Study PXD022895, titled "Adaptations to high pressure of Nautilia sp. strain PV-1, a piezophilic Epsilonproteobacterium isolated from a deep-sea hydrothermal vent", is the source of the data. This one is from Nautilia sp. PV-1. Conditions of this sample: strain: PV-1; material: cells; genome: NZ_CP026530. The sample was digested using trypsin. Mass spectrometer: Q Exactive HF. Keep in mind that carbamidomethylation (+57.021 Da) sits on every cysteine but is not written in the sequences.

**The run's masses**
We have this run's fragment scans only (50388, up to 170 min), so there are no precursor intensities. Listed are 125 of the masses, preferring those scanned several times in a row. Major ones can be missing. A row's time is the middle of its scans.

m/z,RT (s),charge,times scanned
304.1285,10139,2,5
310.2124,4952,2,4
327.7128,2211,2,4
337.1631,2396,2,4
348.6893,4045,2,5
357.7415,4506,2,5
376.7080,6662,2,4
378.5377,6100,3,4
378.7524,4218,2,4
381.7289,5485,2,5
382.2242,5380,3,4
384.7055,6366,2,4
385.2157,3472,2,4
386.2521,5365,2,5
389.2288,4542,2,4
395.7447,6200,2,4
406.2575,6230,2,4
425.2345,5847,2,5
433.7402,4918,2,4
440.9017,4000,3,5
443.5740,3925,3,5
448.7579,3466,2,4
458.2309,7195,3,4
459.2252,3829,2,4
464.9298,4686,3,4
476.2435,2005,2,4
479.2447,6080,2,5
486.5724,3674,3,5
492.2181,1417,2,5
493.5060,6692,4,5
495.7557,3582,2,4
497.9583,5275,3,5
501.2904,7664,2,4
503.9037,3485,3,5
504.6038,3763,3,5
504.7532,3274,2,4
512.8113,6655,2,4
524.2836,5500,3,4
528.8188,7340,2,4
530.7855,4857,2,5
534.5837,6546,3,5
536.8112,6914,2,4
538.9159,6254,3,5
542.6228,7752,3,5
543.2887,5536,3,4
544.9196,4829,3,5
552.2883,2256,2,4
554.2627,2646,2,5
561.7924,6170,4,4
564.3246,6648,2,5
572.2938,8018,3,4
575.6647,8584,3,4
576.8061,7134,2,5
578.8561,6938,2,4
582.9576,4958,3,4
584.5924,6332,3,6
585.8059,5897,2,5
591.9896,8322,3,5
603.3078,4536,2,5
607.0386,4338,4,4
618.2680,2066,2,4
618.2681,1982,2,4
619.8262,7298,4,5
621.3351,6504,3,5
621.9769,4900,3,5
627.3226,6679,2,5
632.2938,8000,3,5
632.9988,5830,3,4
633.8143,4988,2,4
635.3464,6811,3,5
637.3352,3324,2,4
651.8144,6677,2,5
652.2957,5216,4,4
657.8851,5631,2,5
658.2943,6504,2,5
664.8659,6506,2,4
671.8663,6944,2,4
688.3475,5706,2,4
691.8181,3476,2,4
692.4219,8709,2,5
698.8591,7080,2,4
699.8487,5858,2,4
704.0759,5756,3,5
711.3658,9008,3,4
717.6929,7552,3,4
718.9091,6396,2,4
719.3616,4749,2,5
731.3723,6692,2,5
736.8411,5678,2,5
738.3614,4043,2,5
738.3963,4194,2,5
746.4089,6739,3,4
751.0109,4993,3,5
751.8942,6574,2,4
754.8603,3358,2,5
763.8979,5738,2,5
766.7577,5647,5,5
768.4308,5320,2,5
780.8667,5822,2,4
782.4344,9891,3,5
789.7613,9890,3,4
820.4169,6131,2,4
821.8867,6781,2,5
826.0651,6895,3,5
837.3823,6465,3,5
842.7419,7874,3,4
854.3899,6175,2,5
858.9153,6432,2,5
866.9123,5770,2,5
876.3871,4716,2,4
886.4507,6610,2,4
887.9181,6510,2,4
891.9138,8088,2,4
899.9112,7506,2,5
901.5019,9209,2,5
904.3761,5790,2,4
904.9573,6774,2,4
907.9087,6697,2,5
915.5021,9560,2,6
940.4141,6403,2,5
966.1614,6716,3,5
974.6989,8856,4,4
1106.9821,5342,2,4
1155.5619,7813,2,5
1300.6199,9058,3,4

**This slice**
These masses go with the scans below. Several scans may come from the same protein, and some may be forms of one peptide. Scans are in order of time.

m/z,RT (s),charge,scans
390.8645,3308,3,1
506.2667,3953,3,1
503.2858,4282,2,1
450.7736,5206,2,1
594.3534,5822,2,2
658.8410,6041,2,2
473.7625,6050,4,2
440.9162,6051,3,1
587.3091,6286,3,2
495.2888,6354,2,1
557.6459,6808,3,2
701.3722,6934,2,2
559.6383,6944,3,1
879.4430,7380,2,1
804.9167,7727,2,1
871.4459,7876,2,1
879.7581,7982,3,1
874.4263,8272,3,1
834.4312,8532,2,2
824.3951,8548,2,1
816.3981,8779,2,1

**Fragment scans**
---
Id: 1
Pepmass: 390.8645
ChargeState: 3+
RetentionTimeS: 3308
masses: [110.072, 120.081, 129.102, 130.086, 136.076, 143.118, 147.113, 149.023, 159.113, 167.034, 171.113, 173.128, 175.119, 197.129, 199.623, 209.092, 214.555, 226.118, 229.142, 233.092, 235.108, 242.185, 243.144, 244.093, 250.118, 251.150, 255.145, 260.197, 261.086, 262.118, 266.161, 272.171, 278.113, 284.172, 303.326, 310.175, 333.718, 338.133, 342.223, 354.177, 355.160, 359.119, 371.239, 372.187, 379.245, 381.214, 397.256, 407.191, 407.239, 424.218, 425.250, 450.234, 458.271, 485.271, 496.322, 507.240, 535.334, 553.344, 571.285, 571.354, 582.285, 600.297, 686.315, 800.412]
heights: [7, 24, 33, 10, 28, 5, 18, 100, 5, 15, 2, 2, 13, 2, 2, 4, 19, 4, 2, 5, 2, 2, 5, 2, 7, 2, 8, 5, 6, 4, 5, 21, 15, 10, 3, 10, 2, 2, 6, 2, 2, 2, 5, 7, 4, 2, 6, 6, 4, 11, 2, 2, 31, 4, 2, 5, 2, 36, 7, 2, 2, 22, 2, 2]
Possible identities:
* NKEIDFNYK: 99%
Source protein: Pilin biogenesis (NAMH_1109, B9LA48, Nautilia profundicola)
Peak labels:
m/z 147.113: y1 +K
m/z 310.175: y2 +Y
m/z 424.218: y3 +N
m/z 571.285: y4 +F
m/z 686.315: y5 +D
m/z 243.144: b2 +NK
m/z 372.187: b3 +E
m/z 485.271: b4 +I
m/z 600.297: b5 +D
m/z 129.102: y1-H2O
m/z 130.086: y1-NH3
m/z 407.191: y3-NH3
m/z 226.118: b2-NH3
m/z 354.177: b3-H2O
m/z 355.160: b3-NH3
m/z 582.285: b5-H2O
m/z 120.081: Imm-F
m/z 136.076: Imm-Y

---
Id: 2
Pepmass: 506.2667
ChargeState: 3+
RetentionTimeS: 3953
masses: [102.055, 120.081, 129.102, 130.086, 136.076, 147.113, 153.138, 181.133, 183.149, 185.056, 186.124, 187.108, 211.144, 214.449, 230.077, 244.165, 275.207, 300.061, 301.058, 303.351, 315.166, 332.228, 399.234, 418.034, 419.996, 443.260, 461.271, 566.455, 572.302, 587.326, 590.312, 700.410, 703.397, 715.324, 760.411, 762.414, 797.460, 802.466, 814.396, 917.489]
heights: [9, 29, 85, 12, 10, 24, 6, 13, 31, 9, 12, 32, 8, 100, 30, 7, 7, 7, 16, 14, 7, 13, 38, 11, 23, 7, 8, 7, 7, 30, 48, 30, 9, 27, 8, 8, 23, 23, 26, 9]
Possible identities:
* DNELKDVIEEGKK: 99%
Source protein: Pilin biogenesis (NAMH_1109, B9LA48, Nautilia profundicola)
Peak labels:
m/z 147.113: y1 +K
m/z 275.207: y2 +K
m/z 332.228: y3 +G
m/z 461.271: y4 +E
m/z 590.312: y5 +E
m/z 703.397: y6 +I
m/z 802.466: y7 +V
m/z 917.489: y8 +D
m/z 230.077: b2 +DN
m/z 715.324: b6
m/z 814.396: b7 +V
m/z 129.102: y1-H2O
m/z 130.086: y1-NH3
m/z 443.260: y4-H2O
m/z 572.302: y5-H2O
m/z 315.166: int EGK
m/z 102.055: Imm-E

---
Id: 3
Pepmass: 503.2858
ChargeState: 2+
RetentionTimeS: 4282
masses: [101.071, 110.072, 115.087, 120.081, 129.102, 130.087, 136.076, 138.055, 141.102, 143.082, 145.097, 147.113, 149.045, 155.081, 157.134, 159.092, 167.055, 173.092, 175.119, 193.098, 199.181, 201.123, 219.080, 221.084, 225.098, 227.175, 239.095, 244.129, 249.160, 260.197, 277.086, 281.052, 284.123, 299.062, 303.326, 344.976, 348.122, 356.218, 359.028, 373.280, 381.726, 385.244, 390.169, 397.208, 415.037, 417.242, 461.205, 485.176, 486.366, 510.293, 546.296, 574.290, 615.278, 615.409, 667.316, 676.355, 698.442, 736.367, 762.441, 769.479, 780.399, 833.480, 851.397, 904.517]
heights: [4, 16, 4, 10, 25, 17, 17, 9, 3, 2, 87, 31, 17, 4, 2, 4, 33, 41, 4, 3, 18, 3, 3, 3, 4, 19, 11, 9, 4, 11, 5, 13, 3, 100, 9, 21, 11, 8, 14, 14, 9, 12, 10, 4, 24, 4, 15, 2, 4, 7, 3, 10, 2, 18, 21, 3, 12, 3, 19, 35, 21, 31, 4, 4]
Possible identities:
* TAAM[Oxidation]EILIK: 99%
Source protein: Pilin biogenesis (NAMH_1109, B9LA48, Nautilia profundicola)
Peak labels:
m/z 147.113: y1 +K
m/z 260.197: y2 +I
m/z 373.280: y3 +L
m/z 486.366: y4 +I
m/z 615.409: y5 +E
m/z 762.441: y6 +M[Oxidation]
m/z 381.726: y6(2+)
m/z 833.480: y7 +A
m/z 417.242: y7(2+)
m/z 904.517: y8 +A
m/z 173.092: b2 +TA
m/z 244.129: b3 +A
m/z 129.102: y1-H2O
m/z 130.087: y1-NH3
m/z 698.442: y6-CH4SO
m/z 769.479: y7-CH4SO
m/z 385.244: y7-CH4SO(2+)
m/z 155.081: b2-H2O
m/z 615.278: b6-H2O
m/z 145.097: a2
m/z 348.122: int AM[Oxidation]E
m/z 356.218: int EIL
m/z 390.169: int M[Oxidation]EI
m/z 461.205: int AM[Oxidation]EI

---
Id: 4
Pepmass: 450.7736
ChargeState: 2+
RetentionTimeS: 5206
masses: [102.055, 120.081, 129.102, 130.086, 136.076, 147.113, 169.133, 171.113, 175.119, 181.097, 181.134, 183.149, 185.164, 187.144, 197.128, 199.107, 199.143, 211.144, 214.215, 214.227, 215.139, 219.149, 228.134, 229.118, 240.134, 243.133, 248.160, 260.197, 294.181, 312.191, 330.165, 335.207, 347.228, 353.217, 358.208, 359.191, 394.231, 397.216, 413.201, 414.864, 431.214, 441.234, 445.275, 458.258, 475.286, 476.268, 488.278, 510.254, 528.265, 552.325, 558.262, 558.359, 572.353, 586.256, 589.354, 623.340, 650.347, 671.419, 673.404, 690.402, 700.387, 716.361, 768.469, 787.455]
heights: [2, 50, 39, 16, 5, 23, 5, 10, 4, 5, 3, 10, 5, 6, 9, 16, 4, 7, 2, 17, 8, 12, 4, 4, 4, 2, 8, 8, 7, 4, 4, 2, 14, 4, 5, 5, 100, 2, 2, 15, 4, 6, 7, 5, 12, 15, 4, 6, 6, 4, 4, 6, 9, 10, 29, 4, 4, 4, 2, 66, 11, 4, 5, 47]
Possible identities:
* IPTIESLK: 99%
Source protein: Pilin biogenesis (NAMH_1109, B9LA48, Nautilia profundicola)
Peak labels:
m/z 147.113: y1 +K
m/z 260.197: y2 +L
m/z 347.228: y3 +S
m/z 476.268: y4 +E
m/z 589.354: y5 +I
m/z 690.402: y6 +T
m/z 787.455: y7 +P
m/z 394.231: y7(2+)
m/z 211.144: b2 +IP
m/z 312.191: b3 +T
m/z 129.102: y1-H2O
m/z 130.086: y1-NH3
m/z 458.258: y4-H2O
m/z 294.181: b3-H2O
m/z 623.340: b6-H2O
m/z 183.149: a2
m/z 171.113: int PT-CO
m/z 181.097: int PT-H2O
m/z 187.144: int TI-CO
m/z 197.128: int TI-H2O
m/z 199.107: int PT
m/z 215.139: int TI
m/z 243.133: int IE
m/z 330.165: int IES
m/z 431.214: int TIES
m/z 441.234: int PTIE
m/z 528.265: int PTIES
m/z 102.055: Imm-E

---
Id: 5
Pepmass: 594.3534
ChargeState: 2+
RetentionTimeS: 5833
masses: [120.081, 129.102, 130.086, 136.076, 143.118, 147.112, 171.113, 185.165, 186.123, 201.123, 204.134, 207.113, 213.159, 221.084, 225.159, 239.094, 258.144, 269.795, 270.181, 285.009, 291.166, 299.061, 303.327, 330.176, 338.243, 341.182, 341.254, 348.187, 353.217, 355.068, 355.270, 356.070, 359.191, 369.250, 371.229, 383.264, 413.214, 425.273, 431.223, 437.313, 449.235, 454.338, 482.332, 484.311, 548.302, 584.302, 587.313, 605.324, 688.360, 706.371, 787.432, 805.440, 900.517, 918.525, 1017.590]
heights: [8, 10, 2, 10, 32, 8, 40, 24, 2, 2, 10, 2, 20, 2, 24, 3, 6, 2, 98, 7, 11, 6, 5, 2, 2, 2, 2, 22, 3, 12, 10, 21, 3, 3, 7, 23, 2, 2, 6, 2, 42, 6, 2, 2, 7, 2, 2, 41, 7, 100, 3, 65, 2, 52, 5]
Possible identities:
* GLVLVTGVTGSGK: 99%
Source protein: Pilin biogenesis (NAMH_1109, B9LA48, Nautilia profundicola)
Peak labels:
m/z 147.112: y1 +K
m/z 204.134: y2 +G
m/z 291.166: y3 +S
m/z 348.187: y4 +G
m/z 449.235: y5 +T
m/z 548.302: y6 +V
m/z 605.324: y7 +G
m/z 706.371: y8 +T
m/z 805.440: y9 +V
m/z 918.525: y10 +L
m/z 1017.590: y11 +V
m/z 171.113: b2 +GL
m/z 270.181: b3 +V
m/z 383.264: b4 +L
m/z 482.332: b5 +V
m/z 129.102: y1-H2O
m/z 130.086: y1-NH3
m/z 186.123: y2-H2O
m/z 330.176: y4-H2O
m/z 431.223: y5-H2O
m/z 587.313: y7-H2O
m/z 688.360: y8-H2O
m/z 787.432: y9-H2O
m/z 900.517: y10-H2O
m/z 143.118: a2
m/z 355.270: a4
m/z 454.338: a5
m/z 185.165: int LV-CO
m/z 201.123: int VT
m/z 213.159: int LV
m/z 258.144: int VTG
m/z 359.191: int TGVT
m/z 371.229: int LVTG

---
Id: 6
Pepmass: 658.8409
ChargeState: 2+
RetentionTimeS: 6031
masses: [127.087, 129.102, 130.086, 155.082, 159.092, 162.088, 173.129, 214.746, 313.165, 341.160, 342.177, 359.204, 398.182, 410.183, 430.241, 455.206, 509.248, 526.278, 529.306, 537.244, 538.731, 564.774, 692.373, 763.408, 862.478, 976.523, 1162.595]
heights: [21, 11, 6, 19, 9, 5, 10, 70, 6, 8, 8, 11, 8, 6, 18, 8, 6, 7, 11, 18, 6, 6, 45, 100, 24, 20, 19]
Possible identities:
* GPWNVAYVAPSR: 99%
Source protein: Glycine--tRNA ligase alpha subunit (glyQ, B9L661, Nautilia profundicola)
Peak labels:
m/z 359.204: y3 +PSR
m/z 430.241: y4 +A
m/z 529.306: y5 +V
m/z 692.373: y6 +Y
m/z 763.408: y7 +A
m/z 862.478: y8 +V
m/z 976.523: y9 +N
m/z 1162.595: y10 +W
m/z 155.082: b2 +GP
m/z 341.160: b3 +W
m/z 455.206: b4 +N
m/z 342.177: y3-NH3
m/z 537.244: b5-NH3
m/z 127.087: a2
m/z 313.165: a3
m/z 398.182: int PWN
m/z 159.092: Imm-W

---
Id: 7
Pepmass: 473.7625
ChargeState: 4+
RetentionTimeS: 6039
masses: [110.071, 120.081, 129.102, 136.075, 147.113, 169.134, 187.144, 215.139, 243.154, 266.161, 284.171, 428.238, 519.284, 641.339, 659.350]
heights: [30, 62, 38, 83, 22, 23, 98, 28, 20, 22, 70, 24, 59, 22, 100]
Possible identities:
* SKHIITIEDPVEFVHK: 90%
Source protein: Pilin biogenesis (NAMH_1109, B9LA48, Nautilia profundicola)
Peak labels:
m/z 147.113: y1 +K
m/z 284.171: y2 +H
m/z 659.350: y5 +EFV
m/z 428.238: y7(2+) +PV
m/z 519.284: b9(2+)
m/z 129.102: y1-H2O
m/z 266.161: y2-H2O
m/z 641.339: y5-H2O
m/z 187.144: int IT-CO
m/z 215.139: int IT
m/z 110.071: Imm-H
m/z 120.081: Imm-F

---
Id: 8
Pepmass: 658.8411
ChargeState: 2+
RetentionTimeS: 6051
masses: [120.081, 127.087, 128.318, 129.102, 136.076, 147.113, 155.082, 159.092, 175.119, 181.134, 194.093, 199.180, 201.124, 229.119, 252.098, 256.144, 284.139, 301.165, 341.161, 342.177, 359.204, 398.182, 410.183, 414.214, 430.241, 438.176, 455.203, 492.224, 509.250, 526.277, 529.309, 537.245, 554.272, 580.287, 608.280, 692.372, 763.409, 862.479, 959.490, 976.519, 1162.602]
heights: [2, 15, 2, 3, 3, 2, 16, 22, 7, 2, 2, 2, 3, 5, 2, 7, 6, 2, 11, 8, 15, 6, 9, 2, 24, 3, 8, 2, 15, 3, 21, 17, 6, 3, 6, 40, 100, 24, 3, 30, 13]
Same precursor as scan 6 and at about the same time. Recurring here: scan 6's y3, y4, y5, y6, y7, y8, y9 and y10.
Possible identities:
* GPWNVAYVAPSR: 99%
Source protein: Glycine--tRNA ligase alpha subunit (glyQ, B9L661, Nautilia profundicola)
Peak labels:
m/z 175.119: y1 +R
m/z 359.204: y3 +PS
m/z 430.241: y4 +A
m/z 529.309: y5 +V
m/z 692.372: y6 +Y
m/z 763.409: y7 +A
m/z 862.479: y8 +V
m/z 976.519: y9 +N
m/z 1162.602: y10 +W
m/z 155.082: b2 +GP
m/z 341.161: b3 +W
m/z 455.203: b4 +N
m/z 554.272: b5 +V
m/z 342.177: y3-NH3
m/z 959.490: y9-NH3
m/z 438.176: b4-NH3
m/z 537.245: b5-NH3
m/z 608.280: b6-NH3
m/z 127.087: a2
m/z 526.277: a5
m/z 256.144: int PW-CO
m/z 284.139: int PW
m/z 398.182: int PWN
m/z 136.076: Imm-Y
m/z 159.092: Imm-W

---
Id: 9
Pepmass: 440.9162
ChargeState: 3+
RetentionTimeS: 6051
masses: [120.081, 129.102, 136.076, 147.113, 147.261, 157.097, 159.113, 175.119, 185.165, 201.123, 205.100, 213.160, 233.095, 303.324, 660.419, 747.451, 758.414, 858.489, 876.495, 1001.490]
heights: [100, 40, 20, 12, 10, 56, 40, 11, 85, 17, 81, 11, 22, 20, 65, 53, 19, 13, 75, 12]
Possible identities:
* LVTMESPFLKR: 95%
Source protein: Pilin biogenesis (NAMH_1109, B9LA48, Nautilia profundicola)
Peak labels:
m/z 175.119: y1 +R
m/z 660.419: y5
m/z 747.451: y6 +S
m/z 876.495: y7 +E
m/z 213.160: b2 +LV
m/z 858.489: y7-H2O
m/z 185.165: a2
m/z 201.123: int VT
m/z 205.100: int TM-CO
m/z 233.095: int TM
m/z 120.081: Imm-F

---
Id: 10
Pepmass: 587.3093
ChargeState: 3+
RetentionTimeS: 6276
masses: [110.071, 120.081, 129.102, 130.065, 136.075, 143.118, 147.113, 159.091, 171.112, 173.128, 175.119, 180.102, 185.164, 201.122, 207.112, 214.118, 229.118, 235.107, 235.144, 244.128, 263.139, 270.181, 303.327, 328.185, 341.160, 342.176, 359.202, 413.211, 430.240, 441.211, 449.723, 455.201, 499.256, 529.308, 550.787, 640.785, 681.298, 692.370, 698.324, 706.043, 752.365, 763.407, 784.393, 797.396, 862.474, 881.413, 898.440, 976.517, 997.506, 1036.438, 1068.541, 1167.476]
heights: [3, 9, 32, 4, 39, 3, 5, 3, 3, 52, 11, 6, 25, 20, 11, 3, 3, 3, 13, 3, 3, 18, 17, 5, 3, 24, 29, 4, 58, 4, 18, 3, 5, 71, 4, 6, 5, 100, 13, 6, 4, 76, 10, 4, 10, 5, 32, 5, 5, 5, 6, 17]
Compared with scan 8, this peptide measures about 443.24 Da heavier. Shared peaks include scan 8's y1, y3, y4, y5, y6, y7, y8 and y9. Moved by the same mass: that scan's b3 to 784.393 (b7 here), b4 to 898.440 (b8 here), b5 to 997.506 (b9 here).
Possible identities:
* SLDKGPWNVAYVAPSR: 99%
Source protein: Glycine--tRNA ligase alpha subunit (glyQ, B9L661, Nautilia profundicola)
Peak labels:
m/z 175.119: y1 +R
m/z 359.202: y3 +PS
m/z 430.240: y4 +A
m/z 529.308: y5 +V
m/z 692.370: y6 +Y
m/z 763.407: y7 +A
m/z 862.474: y8 +V
m/z 976.517: y9 +N
m/z 201.122: b2 +SL
m/z 784.393: b7
m/z 898.440: b8 +N
m/z 449.723: b8(2+)
m/z 997.506: b9 +V
m/z 499.256: b9(2+)
m/z 1068.541: b10 +A
m/z 342.176: y3-NH3
m/z 413.211: y4-NH3
m/z 207.112: y4-NH3(2+)
m/z 881.413: b8-NH3
m/z 441.211: b8-NH3(2+)
m/z 173.128: a2
m/z 143.118: int VA-CO
m/z 171.112: int VA
m/z 214.118: int NV
m/z 229.118: int LD
m/z 235.107: int AY
m/z 235.144: int YV-CO
m/z 244.128: int DK
m/z 263.139: int YV
m/z 341.160: int GPW
m/z 455.201: int GPWN
m/z 136.075: Imm-Y
m/z 159.091: Imm-W

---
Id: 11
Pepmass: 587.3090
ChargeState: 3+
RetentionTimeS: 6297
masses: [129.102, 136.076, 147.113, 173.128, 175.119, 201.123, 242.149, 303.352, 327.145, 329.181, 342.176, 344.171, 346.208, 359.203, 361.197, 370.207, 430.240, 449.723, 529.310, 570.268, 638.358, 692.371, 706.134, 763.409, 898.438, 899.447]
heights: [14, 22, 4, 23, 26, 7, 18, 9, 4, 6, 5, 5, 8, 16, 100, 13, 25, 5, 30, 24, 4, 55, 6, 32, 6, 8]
The same precursor as scan 10 and at about the same time. Recurring here: that scan's b8, b8(2+), y1, y3, y4, y5, y6 and y7.
Possible identities:
* SLDKGPWNVAYVAPSR: 99%
Source protein: Glycine--tRNA ligase alpha subunit (glyQ, B9L661, Nautilia profundicola)
Peak labels:
m/z 175.119: y1 +R
m/z 359.203: y3 +PS
m/z 430.240: y4 +A
m/z 529.310: y5 +V
m/z 692.371: y6 +Y
m/z 763.409: y7 +A
m/z 201.123: b2 +SL
m/z 898.438: b8
m/z 449.723: b8(2+)
m/z 342.176: y3-NH3
m/z 173.128: a2
m/z 136.076: Imm-Y

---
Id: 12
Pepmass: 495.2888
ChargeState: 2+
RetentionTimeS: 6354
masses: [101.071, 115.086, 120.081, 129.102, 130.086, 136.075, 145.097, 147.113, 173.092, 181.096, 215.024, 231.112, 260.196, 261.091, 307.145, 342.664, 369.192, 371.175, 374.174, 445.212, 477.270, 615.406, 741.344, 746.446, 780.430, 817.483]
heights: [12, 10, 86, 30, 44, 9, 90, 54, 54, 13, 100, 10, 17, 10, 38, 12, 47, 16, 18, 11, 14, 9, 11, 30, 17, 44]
Compared with scan 3, the neutral mass is about 15.99 Da lighter. Shared peaks include that scan's b2, y1, y2 and y5. Shifted by that mass: scan 3's y6 to 746.446, y7 to 817.483.
Possible identities:
* TAAMEILIK: 99%
Source protein: Pilin biogenesis (NAMH_1109, B9LA48, Nautilia profundicola)
Peak labels:
m/z 147.113: y1 +K
m/z 260.196: y2 +I
m/z 615.406: y5 +EIL
m/z 746.446: y6 +M
m/z 817.483: y7 +A
m/z 173.092: b2 +TA
m/z 129.102: y1-H2O
m/z 130.086: y1-NH3
m/z 145.097: a2
m/z 261.091: int ME
m/z 374.174: int MEI
m/z 445.212: int AMEI

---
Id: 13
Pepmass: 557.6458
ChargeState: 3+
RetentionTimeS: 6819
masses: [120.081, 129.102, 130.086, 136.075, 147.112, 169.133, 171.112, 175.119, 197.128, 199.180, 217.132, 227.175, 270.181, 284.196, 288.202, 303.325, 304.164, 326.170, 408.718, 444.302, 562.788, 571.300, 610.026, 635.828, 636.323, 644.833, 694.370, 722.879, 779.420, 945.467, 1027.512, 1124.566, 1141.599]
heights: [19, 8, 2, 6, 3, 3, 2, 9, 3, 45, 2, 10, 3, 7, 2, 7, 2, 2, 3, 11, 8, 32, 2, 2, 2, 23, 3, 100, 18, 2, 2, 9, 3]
Possible identities:
* IIGVFPVEEQDRIR: 99%
Source protein: Pilin biogenesis (NAMH_1109, B9LA48, Nautilia profundicola)
Peak labels:
m/z 175.119: y1 +R
m/z 288.202: y2 +I
m/z 444.302: y3 +R
m/z 408.718: y6(2+) +EQD
m/z 945.467: y7 +E
m/z 1141.599: y9 +PV
m/z 571.300: y9(2+)
m/z 644.833: y10(2+) +F
m/z 694.370: y11(2+) +V
m/z 722.879: y12(2+) +G
m/z 779.420: y13(2+) +I
m/z 227.175: b2 +II
m/z 284.196: b3 +G
m/z 1027.512: y8-NH3
m/z 1124.566: y9-NH3
m/z 562.788: y9-NH3(2+)
m/z 635.828: y10-H2O(2+)
m/z 636.323: y10-NH3(2+)
m/z 199.180: a2
m/z 169.133: int PV-CO
m/z 171.112: int IG
m/z 197.128: int PV
m/z 270.181: int IGV
m/z 304.164: int GVF
m/z 326.170: int PVE
m/z 120.081: Imm-F

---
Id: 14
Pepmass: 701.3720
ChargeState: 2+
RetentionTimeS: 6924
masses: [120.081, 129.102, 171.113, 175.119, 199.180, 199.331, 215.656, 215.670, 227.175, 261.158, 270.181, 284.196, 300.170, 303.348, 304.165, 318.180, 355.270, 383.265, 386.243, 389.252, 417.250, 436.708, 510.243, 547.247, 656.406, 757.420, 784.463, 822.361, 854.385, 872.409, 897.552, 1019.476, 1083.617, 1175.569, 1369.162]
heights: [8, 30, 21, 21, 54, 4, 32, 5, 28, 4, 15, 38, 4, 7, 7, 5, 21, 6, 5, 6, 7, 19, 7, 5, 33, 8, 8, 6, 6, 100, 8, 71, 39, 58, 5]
Compared with scan 13, this peptide measures about 269.19 Da lighter. Shared peaks include scan 13's b2, b3 and y1. Shifted by that mass, divided by the ion's charge: that scan's y9 to 872.409 (y7 here), y9(2+) to 436.708 (y7(2+) here), y10(2+) to 510.243 (y8(2+) here).
Possible identities:
* IIGVFPVEEQDR: 99%
Source protein: Pilin biogenesis (NAMH_1109, B9LA48, Nautilia profundicola)
Peak labels:
m/z 175.119: y1 +R
m/z 547.247: y4 +EQD
m/z 872.409: y7 +PVE
m/z 436.708: y7(2+)
m/z 1019.476: y8 +F
m/z 510.243: y8(2+)
m/z 1175.569: y10 +GV
m/z 227.175: b2 +II
m/z 284.196: b3 +G
m/z 383.265: b4 +V
m/z 199.180: a2
m/z 355.270: a4
m/z 171.113: int IG
m/z 270.181: int IGV
m/z 304.165: int GVF
m/z 417.250: int IGVF
m/z 120.081: Imm-F

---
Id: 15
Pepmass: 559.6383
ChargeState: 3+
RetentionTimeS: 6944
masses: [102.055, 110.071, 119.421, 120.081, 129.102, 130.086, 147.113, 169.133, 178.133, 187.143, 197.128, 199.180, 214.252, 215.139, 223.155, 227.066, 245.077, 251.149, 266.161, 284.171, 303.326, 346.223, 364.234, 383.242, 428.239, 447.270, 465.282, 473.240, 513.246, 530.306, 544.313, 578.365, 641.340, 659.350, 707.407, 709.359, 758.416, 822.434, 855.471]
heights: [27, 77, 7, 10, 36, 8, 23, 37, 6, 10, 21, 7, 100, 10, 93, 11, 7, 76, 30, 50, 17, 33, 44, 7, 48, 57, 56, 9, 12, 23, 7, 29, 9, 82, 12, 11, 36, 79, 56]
Compared with scan 7, this peptide measures about 215.13 Da lighter. Shared peaks include scan 7's y1, y2, y5 and y7(2+).
Possible identities:
* HIITIEDPVEFVHK: 99%
Source protein: Pilin biogenesis (NAMH_1109, B9LA48, Nautilia profundicola)
Peak labels:
m/z 147.113: y1 +K
m/z 284.171: y2 +H
m/z 383.242: y3 +V
m/z 530.306: y4 +F
m/z 659.350: y5 +E
m/z 758.416: y6 +V
m/z 855.471: y7 +P
m/z 428.239: y7(2+)
m/z 251.149: b2 +HI
m/z 364.234: b3 +I
m/z 465.282: b4 +T
m/z 578.365: b5 +I
m/z 707.407: b6 +E
m/z 822.434: b7 +D
m/z 129.102: y1-H2O
m/z 130.086: y1-NH3
m/z 266.161: y2-H2O
m/z 641.340: y5-H2O
m/z 346.223: b3-H2O
m/z 447.270: b4-H2O
m/z 223.155: a2
m/z 169.133: int PV-CO
m/z 187.143: int IT-CO
m/z 197.128: int PV
m/z 215.139: int IT
m/z 227.066: int ED-H2O
m/z 245.077: int ED
m/z 473.240: int PVEF
m/z 513.246: int EFVH
m/z 102.055: Imm-E
m/z 110.071: Imm-H
m/z 120.081: Imm-F

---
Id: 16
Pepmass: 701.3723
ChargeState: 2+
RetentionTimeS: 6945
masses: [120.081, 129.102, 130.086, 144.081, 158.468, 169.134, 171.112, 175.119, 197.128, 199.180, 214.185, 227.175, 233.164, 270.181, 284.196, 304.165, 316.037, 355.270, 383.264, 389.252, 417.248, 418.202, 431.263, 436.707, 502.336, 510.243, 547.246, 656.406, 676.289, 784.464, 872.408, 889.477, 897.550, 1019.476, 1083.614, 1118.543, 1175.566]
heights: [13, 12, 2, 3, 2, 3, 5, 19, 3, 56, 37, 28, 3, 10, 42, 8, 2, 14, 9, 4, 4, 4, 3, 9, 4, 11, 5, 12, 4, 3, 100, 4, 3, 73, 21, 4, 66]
The same precursor as scan 14 and at about the same time. The peaks in common include that scan's b4, y1, y4, y7, y7(2+), y8, y8(2+) and y10.
Possible identities:
* IIGVFPVEEQDR: 99%
Source protein: Pilin biogenesis (NAMH_1109, B9LA48, Nautilia profundicola)
Peak labels:
m/z 175.119: y1 +R
m/z 418.202: y3 +QD
m/z 547.246: y4 +E
m/z 676.289: y5 +E
m/z 872.408: y7 +PV
m/z 436.707: y7(2+)
m/z 1019.476: y8 +F
m/z 510.243: y8(2+)
m/z 1118.543: y9 +V
m/z 1175.566: y10 +G
m/z 227.175: b2 +II
m/z 284.196: b3 +G
m/z 383.264: b4 +V
m/z 199.180: a2
m/z 355.270: a4
m/z 169.134: int PV-CO
m/z 171.112: int IG
m/z 197.128: int PV
m/z 270.181: int IGV
m/z 304.165: int GVF
m/z 417.248: int IGVF
m/z 120.081: Imm-F

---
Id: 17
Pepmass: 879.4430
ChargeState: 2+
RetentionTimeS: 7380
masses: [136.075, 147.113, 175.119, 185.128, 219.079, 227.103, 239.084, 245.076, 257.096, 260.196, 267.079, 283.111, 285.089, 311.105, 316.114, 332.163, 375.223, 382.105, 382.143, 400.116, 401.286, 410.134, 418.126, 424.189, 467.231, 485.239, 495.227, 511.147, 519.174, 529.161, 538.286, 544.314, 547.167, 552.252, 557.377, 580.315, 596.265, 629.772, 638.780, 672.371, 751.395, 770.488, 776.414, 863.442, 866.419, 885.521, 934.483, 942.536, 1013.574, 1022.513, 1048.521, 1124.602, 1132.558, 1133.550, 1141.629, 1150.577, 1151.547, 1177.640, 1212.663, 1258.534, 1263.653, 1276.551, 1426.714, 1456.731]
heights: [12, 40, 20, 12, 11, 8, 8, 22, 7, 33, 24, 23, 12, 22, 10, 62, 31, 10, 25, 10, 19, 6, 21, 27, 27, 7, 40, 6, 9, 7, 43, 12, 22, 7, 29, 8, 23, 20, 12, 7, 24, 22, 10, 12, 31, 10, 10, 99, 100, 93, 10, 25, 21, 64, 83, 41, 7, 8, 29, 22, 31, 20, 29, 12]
Possible identities:
* LAM[Oxidation]YLQGVDNVYDIK: 99%
Source protein: Glycine--tRNA ligase alpha subunit (glyQ, B9L661, Nautilia profundicola)
Peak labels:
m/z 147.113: y1 +K
m/z 260.196: y2 +I
m/z 375.223: y3 +D
m/z 538.286: y4 +Y
m/z 751.395: y6 +NV
m/z 866.419: y7 +D
m/z 1022.513: y9 +GV
m/z 1150.577: y10 +Q
m/z 1263.653: y11 +L
m/z 1426.714: y12 +Y
m/z 185.128: b2 +LA
m/z 332.163: b3 +M[Oxidation]
m/z 495.227: b4 +Y
m/z 1132.558: y10-H2O
m/z 1133.550: y10-NH3
m/z 544.314: b5-CH4SO
m/z 672.371: b6-CH4SO
m/z 467.231: a4
m/z 382.143: int AM[Oxidation]Y
m/z 424.189: int M[Oxidation]YL
m/z 552.252: int M[Oxidation]YLQ
m/z 136.075: Imm-Y

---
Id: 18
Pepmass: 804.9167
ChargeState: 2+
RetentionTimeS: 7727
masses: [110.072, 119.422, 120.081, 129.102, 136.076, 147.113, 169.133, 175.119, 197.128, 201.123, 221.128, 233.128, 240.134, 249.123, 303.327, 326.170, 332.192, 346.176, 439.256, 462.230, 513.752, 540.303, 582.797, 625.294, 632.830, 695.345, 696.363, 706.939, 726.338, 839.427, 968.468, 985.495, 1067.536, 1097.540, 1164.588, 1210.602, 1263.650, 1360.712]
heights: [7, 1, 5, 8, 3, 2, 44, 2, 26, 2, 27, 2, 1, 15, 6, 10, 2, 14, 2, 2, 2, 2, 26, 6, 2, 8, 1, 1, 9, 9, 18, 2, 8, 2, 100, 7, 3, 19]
Possible identities:
* TFPVPVEITYGTER: 99%
Source protein: Glycine--tRNA ligase alpha subunit (glyQ, B9L661, Nautilia profundicola)
Peak labels:
m/z 175.119: y1 +R
m/z 462.230: y4 +GTE
m/z 625.294: y5 +Y
m/z 726.338: y6 +T
m/z 839.427: y7 +I
m/z 968.468: y8 +E
m/z 1067.536: y9 +V
m/z 1164.588: y10 +P
m/z 582.797: y10(2+)
m/z 1263.650: y11 +V
m/z 1360.712: y12 +P
m/z 249.123: b2 +TF
m/z 346.176: b3 +P
m/z 221.128: a2
m/z 169.133: int PV-CO
m/z 197.128: int PV
m/z 326.170: int PVE
m/z 439.256: int PVEI
m/z 540.303: int PVEIT
m/z 120.081: Imm-F
m/z 136.076: Imm-Y

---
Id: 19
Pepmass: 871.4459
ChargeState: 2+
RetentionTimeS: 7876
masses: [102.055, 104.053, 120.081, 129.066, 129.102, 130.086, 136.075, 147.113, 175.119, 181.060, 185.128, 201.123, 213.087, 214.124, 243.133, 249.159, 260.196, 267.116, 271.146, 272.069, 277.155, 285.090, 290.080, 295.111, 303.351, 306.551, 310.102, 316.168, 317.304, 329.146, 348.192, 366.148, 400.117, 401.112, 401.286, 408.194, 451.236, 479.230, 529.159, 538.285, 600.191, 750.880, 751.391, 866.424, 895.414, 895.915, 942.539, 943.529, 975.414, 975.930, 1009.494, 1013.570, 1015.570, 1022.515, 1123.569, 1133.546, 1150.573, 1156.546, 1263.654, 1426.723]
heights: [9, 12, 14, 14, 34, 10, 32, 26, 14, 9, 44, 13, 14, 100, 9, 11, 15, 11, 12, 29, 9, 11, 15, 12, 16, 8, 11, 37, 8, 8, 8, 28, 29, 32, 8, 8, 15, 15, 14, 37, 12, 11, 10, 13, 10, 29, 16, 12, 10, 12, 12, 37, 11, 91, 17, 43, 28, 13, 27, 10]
Compared with scan 17, the neutral mass is about 15.99 Da lighter. Shared peaks include scan 17's y2, y4, y6, y7, y9, y10, y11 and y12. Moved by the same mass: that scan's b3 to 316.168, b4 to 479.230.
Possible identities:
* LAMYLQGVDNVYDIK: 99%
Source protein: Glycine--tRNA ligase alpha subunit (glyQ, B9L661, Nautilia profundicola)
Peak labels:
m/z 147.113: y1 +K
m/z 260.196: y2 +I
m/z 538.285: y4 +YD
m/z 751.391: y6 +NV
m/z 866.424: y7 +D
m/z 1022.515: y9 +GV
m/z 1150.573: y10 +Q
m/z 1263.654: y11 +L
m/z 1426.723: y12 +Y
m/z 185.128: b2 +LA
m/z 316.168: b3 +M
m/z 479.230: b4 +Y
m/z 129.102: y1-H2O
m/z 130.086: y1-NH3
m/z 1133.546: y10-NH3
m/z 451.236: a4
m/z 329.146: int VDN
m/z 366.148: int AMY
m/z 408.194: int MYL
m/z 104.053: Imm-M
m/z 136.075: Imm-Y

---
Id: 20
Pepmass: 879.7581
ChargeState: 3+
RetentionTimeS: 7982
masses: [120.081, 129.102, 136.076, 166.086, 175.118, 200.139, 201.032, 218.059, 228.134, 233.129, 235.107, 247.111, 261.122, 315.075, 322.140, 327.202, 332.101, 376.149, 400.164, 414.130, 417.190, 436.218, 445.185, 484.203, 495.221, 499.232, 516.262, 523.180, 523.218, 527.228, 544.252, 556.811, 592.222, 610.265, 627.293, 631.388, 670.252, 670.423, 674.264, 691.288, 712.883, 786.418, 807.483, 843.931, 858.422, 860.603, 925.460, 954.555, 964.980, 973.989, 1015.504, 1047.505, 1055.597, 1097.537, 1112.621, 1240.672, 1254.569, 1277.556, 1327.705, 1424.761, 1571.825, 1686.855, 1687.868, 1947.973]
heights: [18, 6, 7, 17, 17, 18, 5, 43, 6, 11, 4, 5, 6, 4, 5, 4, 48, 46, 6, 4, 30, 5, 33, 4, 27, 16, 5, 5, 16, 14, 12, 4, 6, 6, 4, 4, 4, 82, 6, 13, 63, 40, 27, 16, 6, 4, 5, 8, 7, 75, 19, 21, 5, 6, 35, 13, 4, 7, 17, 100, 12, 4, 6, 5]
Possible identities:
* GCNIVM[Oxidation]PYDFPSGAGTFHPATLLR: 99%
Source protein: Glycine--tRNA ligase alpha subunit (glyQ, B9L661, Nautilia profundicola)
Peak labels:
m/z 175.118: y1 +R
m/z 670.423: y6
m/z 807.483: y7 +H
m/z 954.555: y8 +F
m/z 1055.597: y9 +T
m/z 1112.621: y10 +G
m/z 556.811: y10(2+)
m/z 1240.672: y12 +GA
m/z 1327.705: y13 +S
m/z 1424.761: y14 +P
m/z 712.883: y14(2+)
m/z 1571.825: y15 +F
m/z 786.418: y15(2+)
m/z 1686.855: y16 +D
m/z 843.931: y16(2+)
m/z 925.460: y17(2+) +Y
m/z 973.989: y18(2+) +P
m/z 1047.505: y19(2+) +M[Oxidation]
m/z 218.059: b2 +GC
m/z 332.101: b3 +N
m/z 445.185: b4 +I
m/z 544.252: b5 +V
m/z 691.288: b6 +M[Oxidation]
m/z 327.202: y6-NH3(2+)
m/z 964.980: y18-H2O(2+)
m/z 1015.504: y19-CH4SO(2+)
m/z 315.075: b3-NH3
m/z 527.228: b5-NH3
m/z 627.293: b6-CH4SO
m/z 674.264: b6-NH3
m/z 417.190: a4
m/z 516.262: a5
m/z 858.422: precursor-CH4SO(3+)
m/z 200.139: int NI-CO
m/z 228.134: int NI
m/z 233.129: int PY-CO
m/z 247.111: int VM[Oxidation]
m/z 261.122: int PY
m/z 376.149: int PYD
m/z 523.180: int M[Oxidation]PYD
m/z 523.218: int PYDF
m/z 120.081: Imm-F
m/z 136.076: Imm-Y
m/z 1687.868: y16 iso1

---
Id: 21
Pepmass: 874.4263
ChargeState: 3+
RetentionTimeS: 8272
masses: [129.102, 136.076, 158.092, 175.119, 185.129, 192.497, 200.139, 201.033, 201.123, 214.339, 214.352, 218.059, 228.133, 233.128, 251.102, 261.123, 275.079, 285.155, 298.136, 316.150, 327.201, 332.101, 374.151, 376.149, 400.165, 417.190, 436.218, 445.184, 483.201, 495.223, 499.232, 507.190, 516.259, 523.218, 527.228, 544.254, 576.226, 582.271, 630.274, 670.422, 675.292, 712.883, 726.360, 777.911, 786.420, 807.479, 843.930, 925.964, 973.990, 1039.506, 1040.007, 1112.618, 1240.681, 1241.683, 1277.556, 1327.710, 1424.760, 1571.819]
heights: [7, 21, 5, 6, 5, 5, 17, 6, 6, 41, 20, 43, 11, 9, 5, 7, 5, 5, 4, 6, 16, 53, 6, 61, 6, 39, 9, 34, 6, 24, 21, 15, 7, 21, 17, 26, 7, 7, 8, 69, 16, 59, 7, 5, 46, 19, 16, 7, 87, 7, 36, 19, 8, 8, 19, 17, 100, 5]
Relative to scan 20, the neutral mass is about 16.00 Da lighter. Recurring here: that scan's y12, y13, y14, y14(2+), y15, y15(2+), y16(2+) and y18(2+). Moved by the same mass, divided by the ion's charge: scan 20's b6 to 675.292, y19(2+) to 1039.506.
Possible identities:
* GCNIVMPYDFPSGAGTFHPATLLR: 99%
Source protein: Glycine--tRNA ligase alpha subunit (glyQ, B9L661, Nautilia profundicola)
Peak labels:
m/z 175.119: y1 +R
m/z 670.422: y6
m/z 807.479: y7 +H
m/z 1112.618: y10 +GTF
m/z 1240.681: y12 +GA
m/z 1327.710: y13 +S
m/z 1424.760: y14 +P
m/z 712.883: y14(2+)
m/z 1571.819: y15 +F
m/z 786.420: y15(2+)
m/z 843.930: y16(2+) +D
m/z 973.990: y18(2+) +PY
m/z 1039.506: y19(2+) +M
m/z 218.059: b2 +GC
m/z 332.101: b3 +N
m/z 445.184: b4 +I
m/z 544.254: b5 +V
m/z 675.292: b6 +M
m/z 158.092: y1-NH3
m/z 327.201: y6-NH3(2+)
m/z 777.911: y15-NH3(2+)
m/z 527.228: b5-NH3
m/z 417.190: a4
m/z 516.259: a5
m/z 200.139: int NI-CO
m/z 228.133: int NI
m/z 233.128: int PY-CO
m/z 261.123: int PY
m/z 275.079: int CN
m/z 376.149: int PYD
m/z 507.190: int MPYD
m/z 523.218: int PYDF
m/z 136.076: Imm-Y
m/z 1241.683: y12 iso1

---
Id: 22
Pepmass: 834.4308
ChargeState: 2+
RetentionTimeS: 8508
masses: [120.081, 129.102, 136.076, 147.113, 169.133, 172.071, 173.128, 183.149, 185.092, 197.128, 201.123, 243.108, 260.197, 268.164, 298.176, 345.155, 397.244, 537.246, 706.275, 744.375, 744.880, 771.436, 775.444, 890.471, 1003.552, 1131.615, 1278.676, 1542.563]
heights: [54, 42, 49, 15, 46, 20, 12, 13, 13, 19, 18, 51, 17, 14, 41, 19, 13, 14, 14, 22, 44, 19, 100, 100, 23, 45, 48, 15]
Possible identities:
* GNAFFQIDGPSVVFR[Methyl]: 75%
* something else: 25%
Source protein: Pilin biogenesis (NAMH_1109, B9LA48, Nautilia profundicola), if the peptide is right
Peak labels:
m/z 775.444: y7
m/z 890.471: y8 +D
m/z 1003.552: y9 +I
m/z 1131.615: y10 +Q
m/z 1278.676: y11 +F
m/z 172.071: b2 +GN
m/z 243.108: b3 +A
m/z 537.246: b5 +FF
m/z 185.092: int PS
m/z 120.081: Imm-F

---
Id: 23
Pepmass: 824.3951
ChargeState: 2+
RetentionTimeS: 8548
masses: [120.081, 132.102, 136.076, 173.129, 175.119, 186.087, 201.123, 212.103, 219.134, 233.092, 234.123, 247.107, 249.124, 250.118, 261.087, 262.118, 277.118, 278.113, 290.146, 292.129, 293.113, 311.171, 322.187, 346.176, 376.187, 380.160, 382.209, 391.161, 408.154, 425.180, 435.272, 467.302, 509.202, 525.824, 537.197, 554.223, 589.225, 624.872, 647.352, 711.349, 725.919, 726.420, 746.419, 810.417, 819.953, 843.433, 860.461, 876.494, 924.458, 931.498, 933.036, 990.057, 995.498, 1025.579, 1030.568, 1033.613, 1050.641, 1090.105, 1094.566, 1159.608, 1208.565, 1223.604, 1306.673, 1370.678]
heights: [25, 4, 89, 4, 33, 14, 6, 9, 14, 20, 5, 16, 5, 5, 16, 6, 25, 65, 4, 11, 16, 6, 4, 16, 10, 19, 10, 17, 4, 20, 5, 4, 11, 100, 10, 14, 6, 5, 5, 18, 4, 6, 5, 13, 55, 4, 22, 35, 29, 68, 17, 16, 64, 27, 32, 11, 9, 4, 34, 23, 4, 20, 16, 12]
Possible identities:
* YNFEVANVEM[Oxidation]LFR: 99%
Source protein: Glycine--tRNA ligase alpha subunit (glyQ, B9L661, Nautilia profundicola)
Peak labels:
m/z 175.119: y1 +R
m/z 322.187: y2 +F
m/z 435.272: y3 +L
m/z 711.349: y5 +EM[Oxidation]
m/z 810.417: y6 +V
m/z 924.458: y7 +N
m/z 995.498: y8 +A
m/z 1094.566: y9 +V
m/z 1223.604: y10 +E
m/z 1370.678: y11 +F
m/z 278.113: b2 +YN
m/z 425.180: b3 +F
m/z 554.223: b4 +E
m/z 647.352: y5-CH4SO
m/z 746.419: y6-CH4SO
m/z 860.461: y7-CH4SO
m/z 931.498: y8-CH4SO
m/z 1030.568: y9-CH4SO
m/z 1159.608: y10-CH4SO
m/z 1306.673: y11-CH4SO
m/z 261.087: b2-NH3
m/z 408.154: b3-NH3
m/z 537.197: b4-NH3
m/z 250.118: a2
m/z 186.087: int AN
m/z 234.123: int NF-CO
m/z 249.124: int FE-CO
m/z 262.118: int NF
m/z 277.118: int FE
m/z 376.187: int FEV
m/z 391.161: int NFE
m/z 120.081: Imm-F
m/z 136.076: Imm-Y

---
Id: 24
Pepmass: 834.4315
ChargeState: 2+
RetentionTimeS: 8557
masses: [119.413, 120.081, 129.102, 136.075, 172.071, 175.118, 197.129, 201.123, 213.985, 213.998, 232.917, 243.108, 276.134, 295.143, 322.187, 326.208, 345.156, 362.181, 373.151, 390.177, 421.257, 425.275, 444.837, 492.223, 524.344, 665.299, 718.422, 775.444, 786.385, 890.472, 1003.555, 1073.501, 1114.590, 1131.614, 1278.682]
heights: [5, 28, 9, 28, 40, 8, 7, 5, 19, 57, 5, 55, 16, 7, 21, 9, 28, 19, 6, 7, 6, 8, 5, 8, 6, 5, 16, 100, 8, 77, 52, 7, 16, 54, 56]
Possible identities: unknown

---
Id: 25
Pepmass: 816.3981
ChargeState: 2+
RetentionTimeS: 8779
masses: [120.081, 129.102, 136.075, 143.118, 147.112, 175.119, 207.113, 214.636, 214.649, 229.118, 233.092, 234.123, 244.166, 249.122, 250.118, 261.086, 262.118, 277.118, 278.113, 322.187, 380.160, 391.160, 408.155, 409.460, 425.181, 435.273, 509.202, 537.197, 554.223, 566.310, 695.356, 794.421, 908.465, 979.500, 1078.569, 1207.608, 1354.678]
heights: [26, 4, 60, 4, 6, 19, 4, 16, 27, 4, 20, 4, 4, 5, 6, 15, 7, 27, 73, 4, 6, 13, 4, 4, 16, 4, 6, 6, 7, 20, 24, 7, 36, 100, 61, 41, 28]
Compared with scan 23, the neutral mass is about 15.99 Da lighter. The peaks in common include scan 23's b2, b3, b4, y1, y2 and y3. Moved by the same mass: scan 23's y5 to 695.356, y6 to 794.421, y7 to 908.465, y8 to 979.500, y9 to 1078.569.
Possible identities:
* YNFEVANVEMLFR: 99%
Source protein: Glycine--tRNA ligase alpha subunit (glyQ, B9L661, Nautilia profundicola)
Peak labels:
m/z 175.119: y1 +R
m/z 322.187: y2 +F
m/z 435.273: y3 +L
m/z 566.310: y4 +M
m/z 695.356: y5 +E
m/z 794.421: y6 +V
m/z 908.465: y7 +N
m/z 979.500: y8 +A
m/z 1078.569: y9 +V
m/z 1207.608: y10 +E
m/z 1354.678: y11 +F
m/z 278.113: b2 +YN
m/z 425.181: b3 +F
m/z 554.223: b4 +E
m/z 261.086: b2-NH3
m/z 408.155: b3-NH3
m/z 537.197: b4-NH3
m/z 250.118: a2
m/z 229.118: int EV
m/z 234.123: int NF-CO
m/z 249.122: int FE-CO
m/z 262.118: int NF
m/z 277.118: int FE
m/z 391.160: int NFE
m/z 120.081: Imm-F
m/z 136.075: Imm-Y

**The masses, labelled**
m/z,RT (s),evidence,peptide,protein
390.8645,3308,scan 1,NKEIDFNYK,Pilin biogenesis (B9LA48)
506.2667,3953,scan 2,DNELKDVIEEGKK,Pilin biogenesis (B9LA48)
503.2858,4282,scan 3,TAAM[Oxidation]EILIK,Pilin biogenesis (B9LA48)
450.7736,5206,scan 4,IPTIESLK,Pilin biogenesis (B9LA48)
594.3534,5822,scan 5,GLVLVTGVTGSGK,Pilin biogenesis (B9LA48)
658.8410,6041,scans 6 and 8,GPWNVAYVAPSR,glyQ
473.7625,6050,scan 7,SKHIITIEDPVEFVHK,Pilin biogenesis (B9LA48)
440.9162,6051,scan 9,LVTMESPFLKR,Pilin biogenesis (B9LA48)
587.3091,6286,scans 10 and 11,SLDKGPWNVAYVAPSR,glyQ
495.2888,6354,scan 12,TAAMEILIK,Pilin biogenesis (B9LA48)
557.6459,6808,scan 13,IIGVFPVEEQDRIR,Pilin biogenesis (B9LA48)
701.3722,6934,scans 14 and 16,IIGVFPVEEQDR,Pilin biogenesis (B9LA48)
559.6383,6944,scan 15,HIITIEDPVEFVHK,Pilin biogenesis (B9LA48)
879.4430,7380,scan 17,LAM[Oxidation]YLQGVDNVYDIK,glyQ
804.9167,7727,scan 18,TFPVPVEITYGTER,glyQ
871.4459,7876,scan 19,LAMYLQGVDNVYDIK,glyQ
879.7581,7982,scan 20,GCNIVM[Oxidation]PYDFPSGAGTFHPATLLR,glyQ
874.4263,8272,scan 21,GCNIVMPYDFPSGAGTFHPATLLR,glyQ
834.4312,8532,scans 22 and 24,GNAFFQIDGPSVVFR[Methyl] (uncertain),"Pilin biogenesis (B9LA48), if the peptide is right"
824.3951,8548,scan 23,YNFEVANVEM[Oxidation]LFR,glyQ
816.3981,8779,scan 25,YNFEVANVEMLFR,glyQ

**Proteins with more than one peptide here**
- Scans 1, 2, 3, 4, 5, 7, 9, 12, 13, 14, 15 and 16: 10 peptides of Pilin biogenesis (NAMH_1109, B9LA48, Nautilia profundicola). These scans cover residues 37-47, 68-76, 105-112, 126-138, 154-169, 242-255, 279-287 and 300-312 of its 373 residues. Scan 22 may belong here too.
- Scans 6, 8, 10, 11, 17, 18, 19, 20, 21, 23 and 25: 6 peptides of Glycine--tRNA ligase alpha subunit (glyQ, B9L661, Nautilia profundicola). These scans cover residues 18-57, 150-178 and 199-211 of its 280 residues.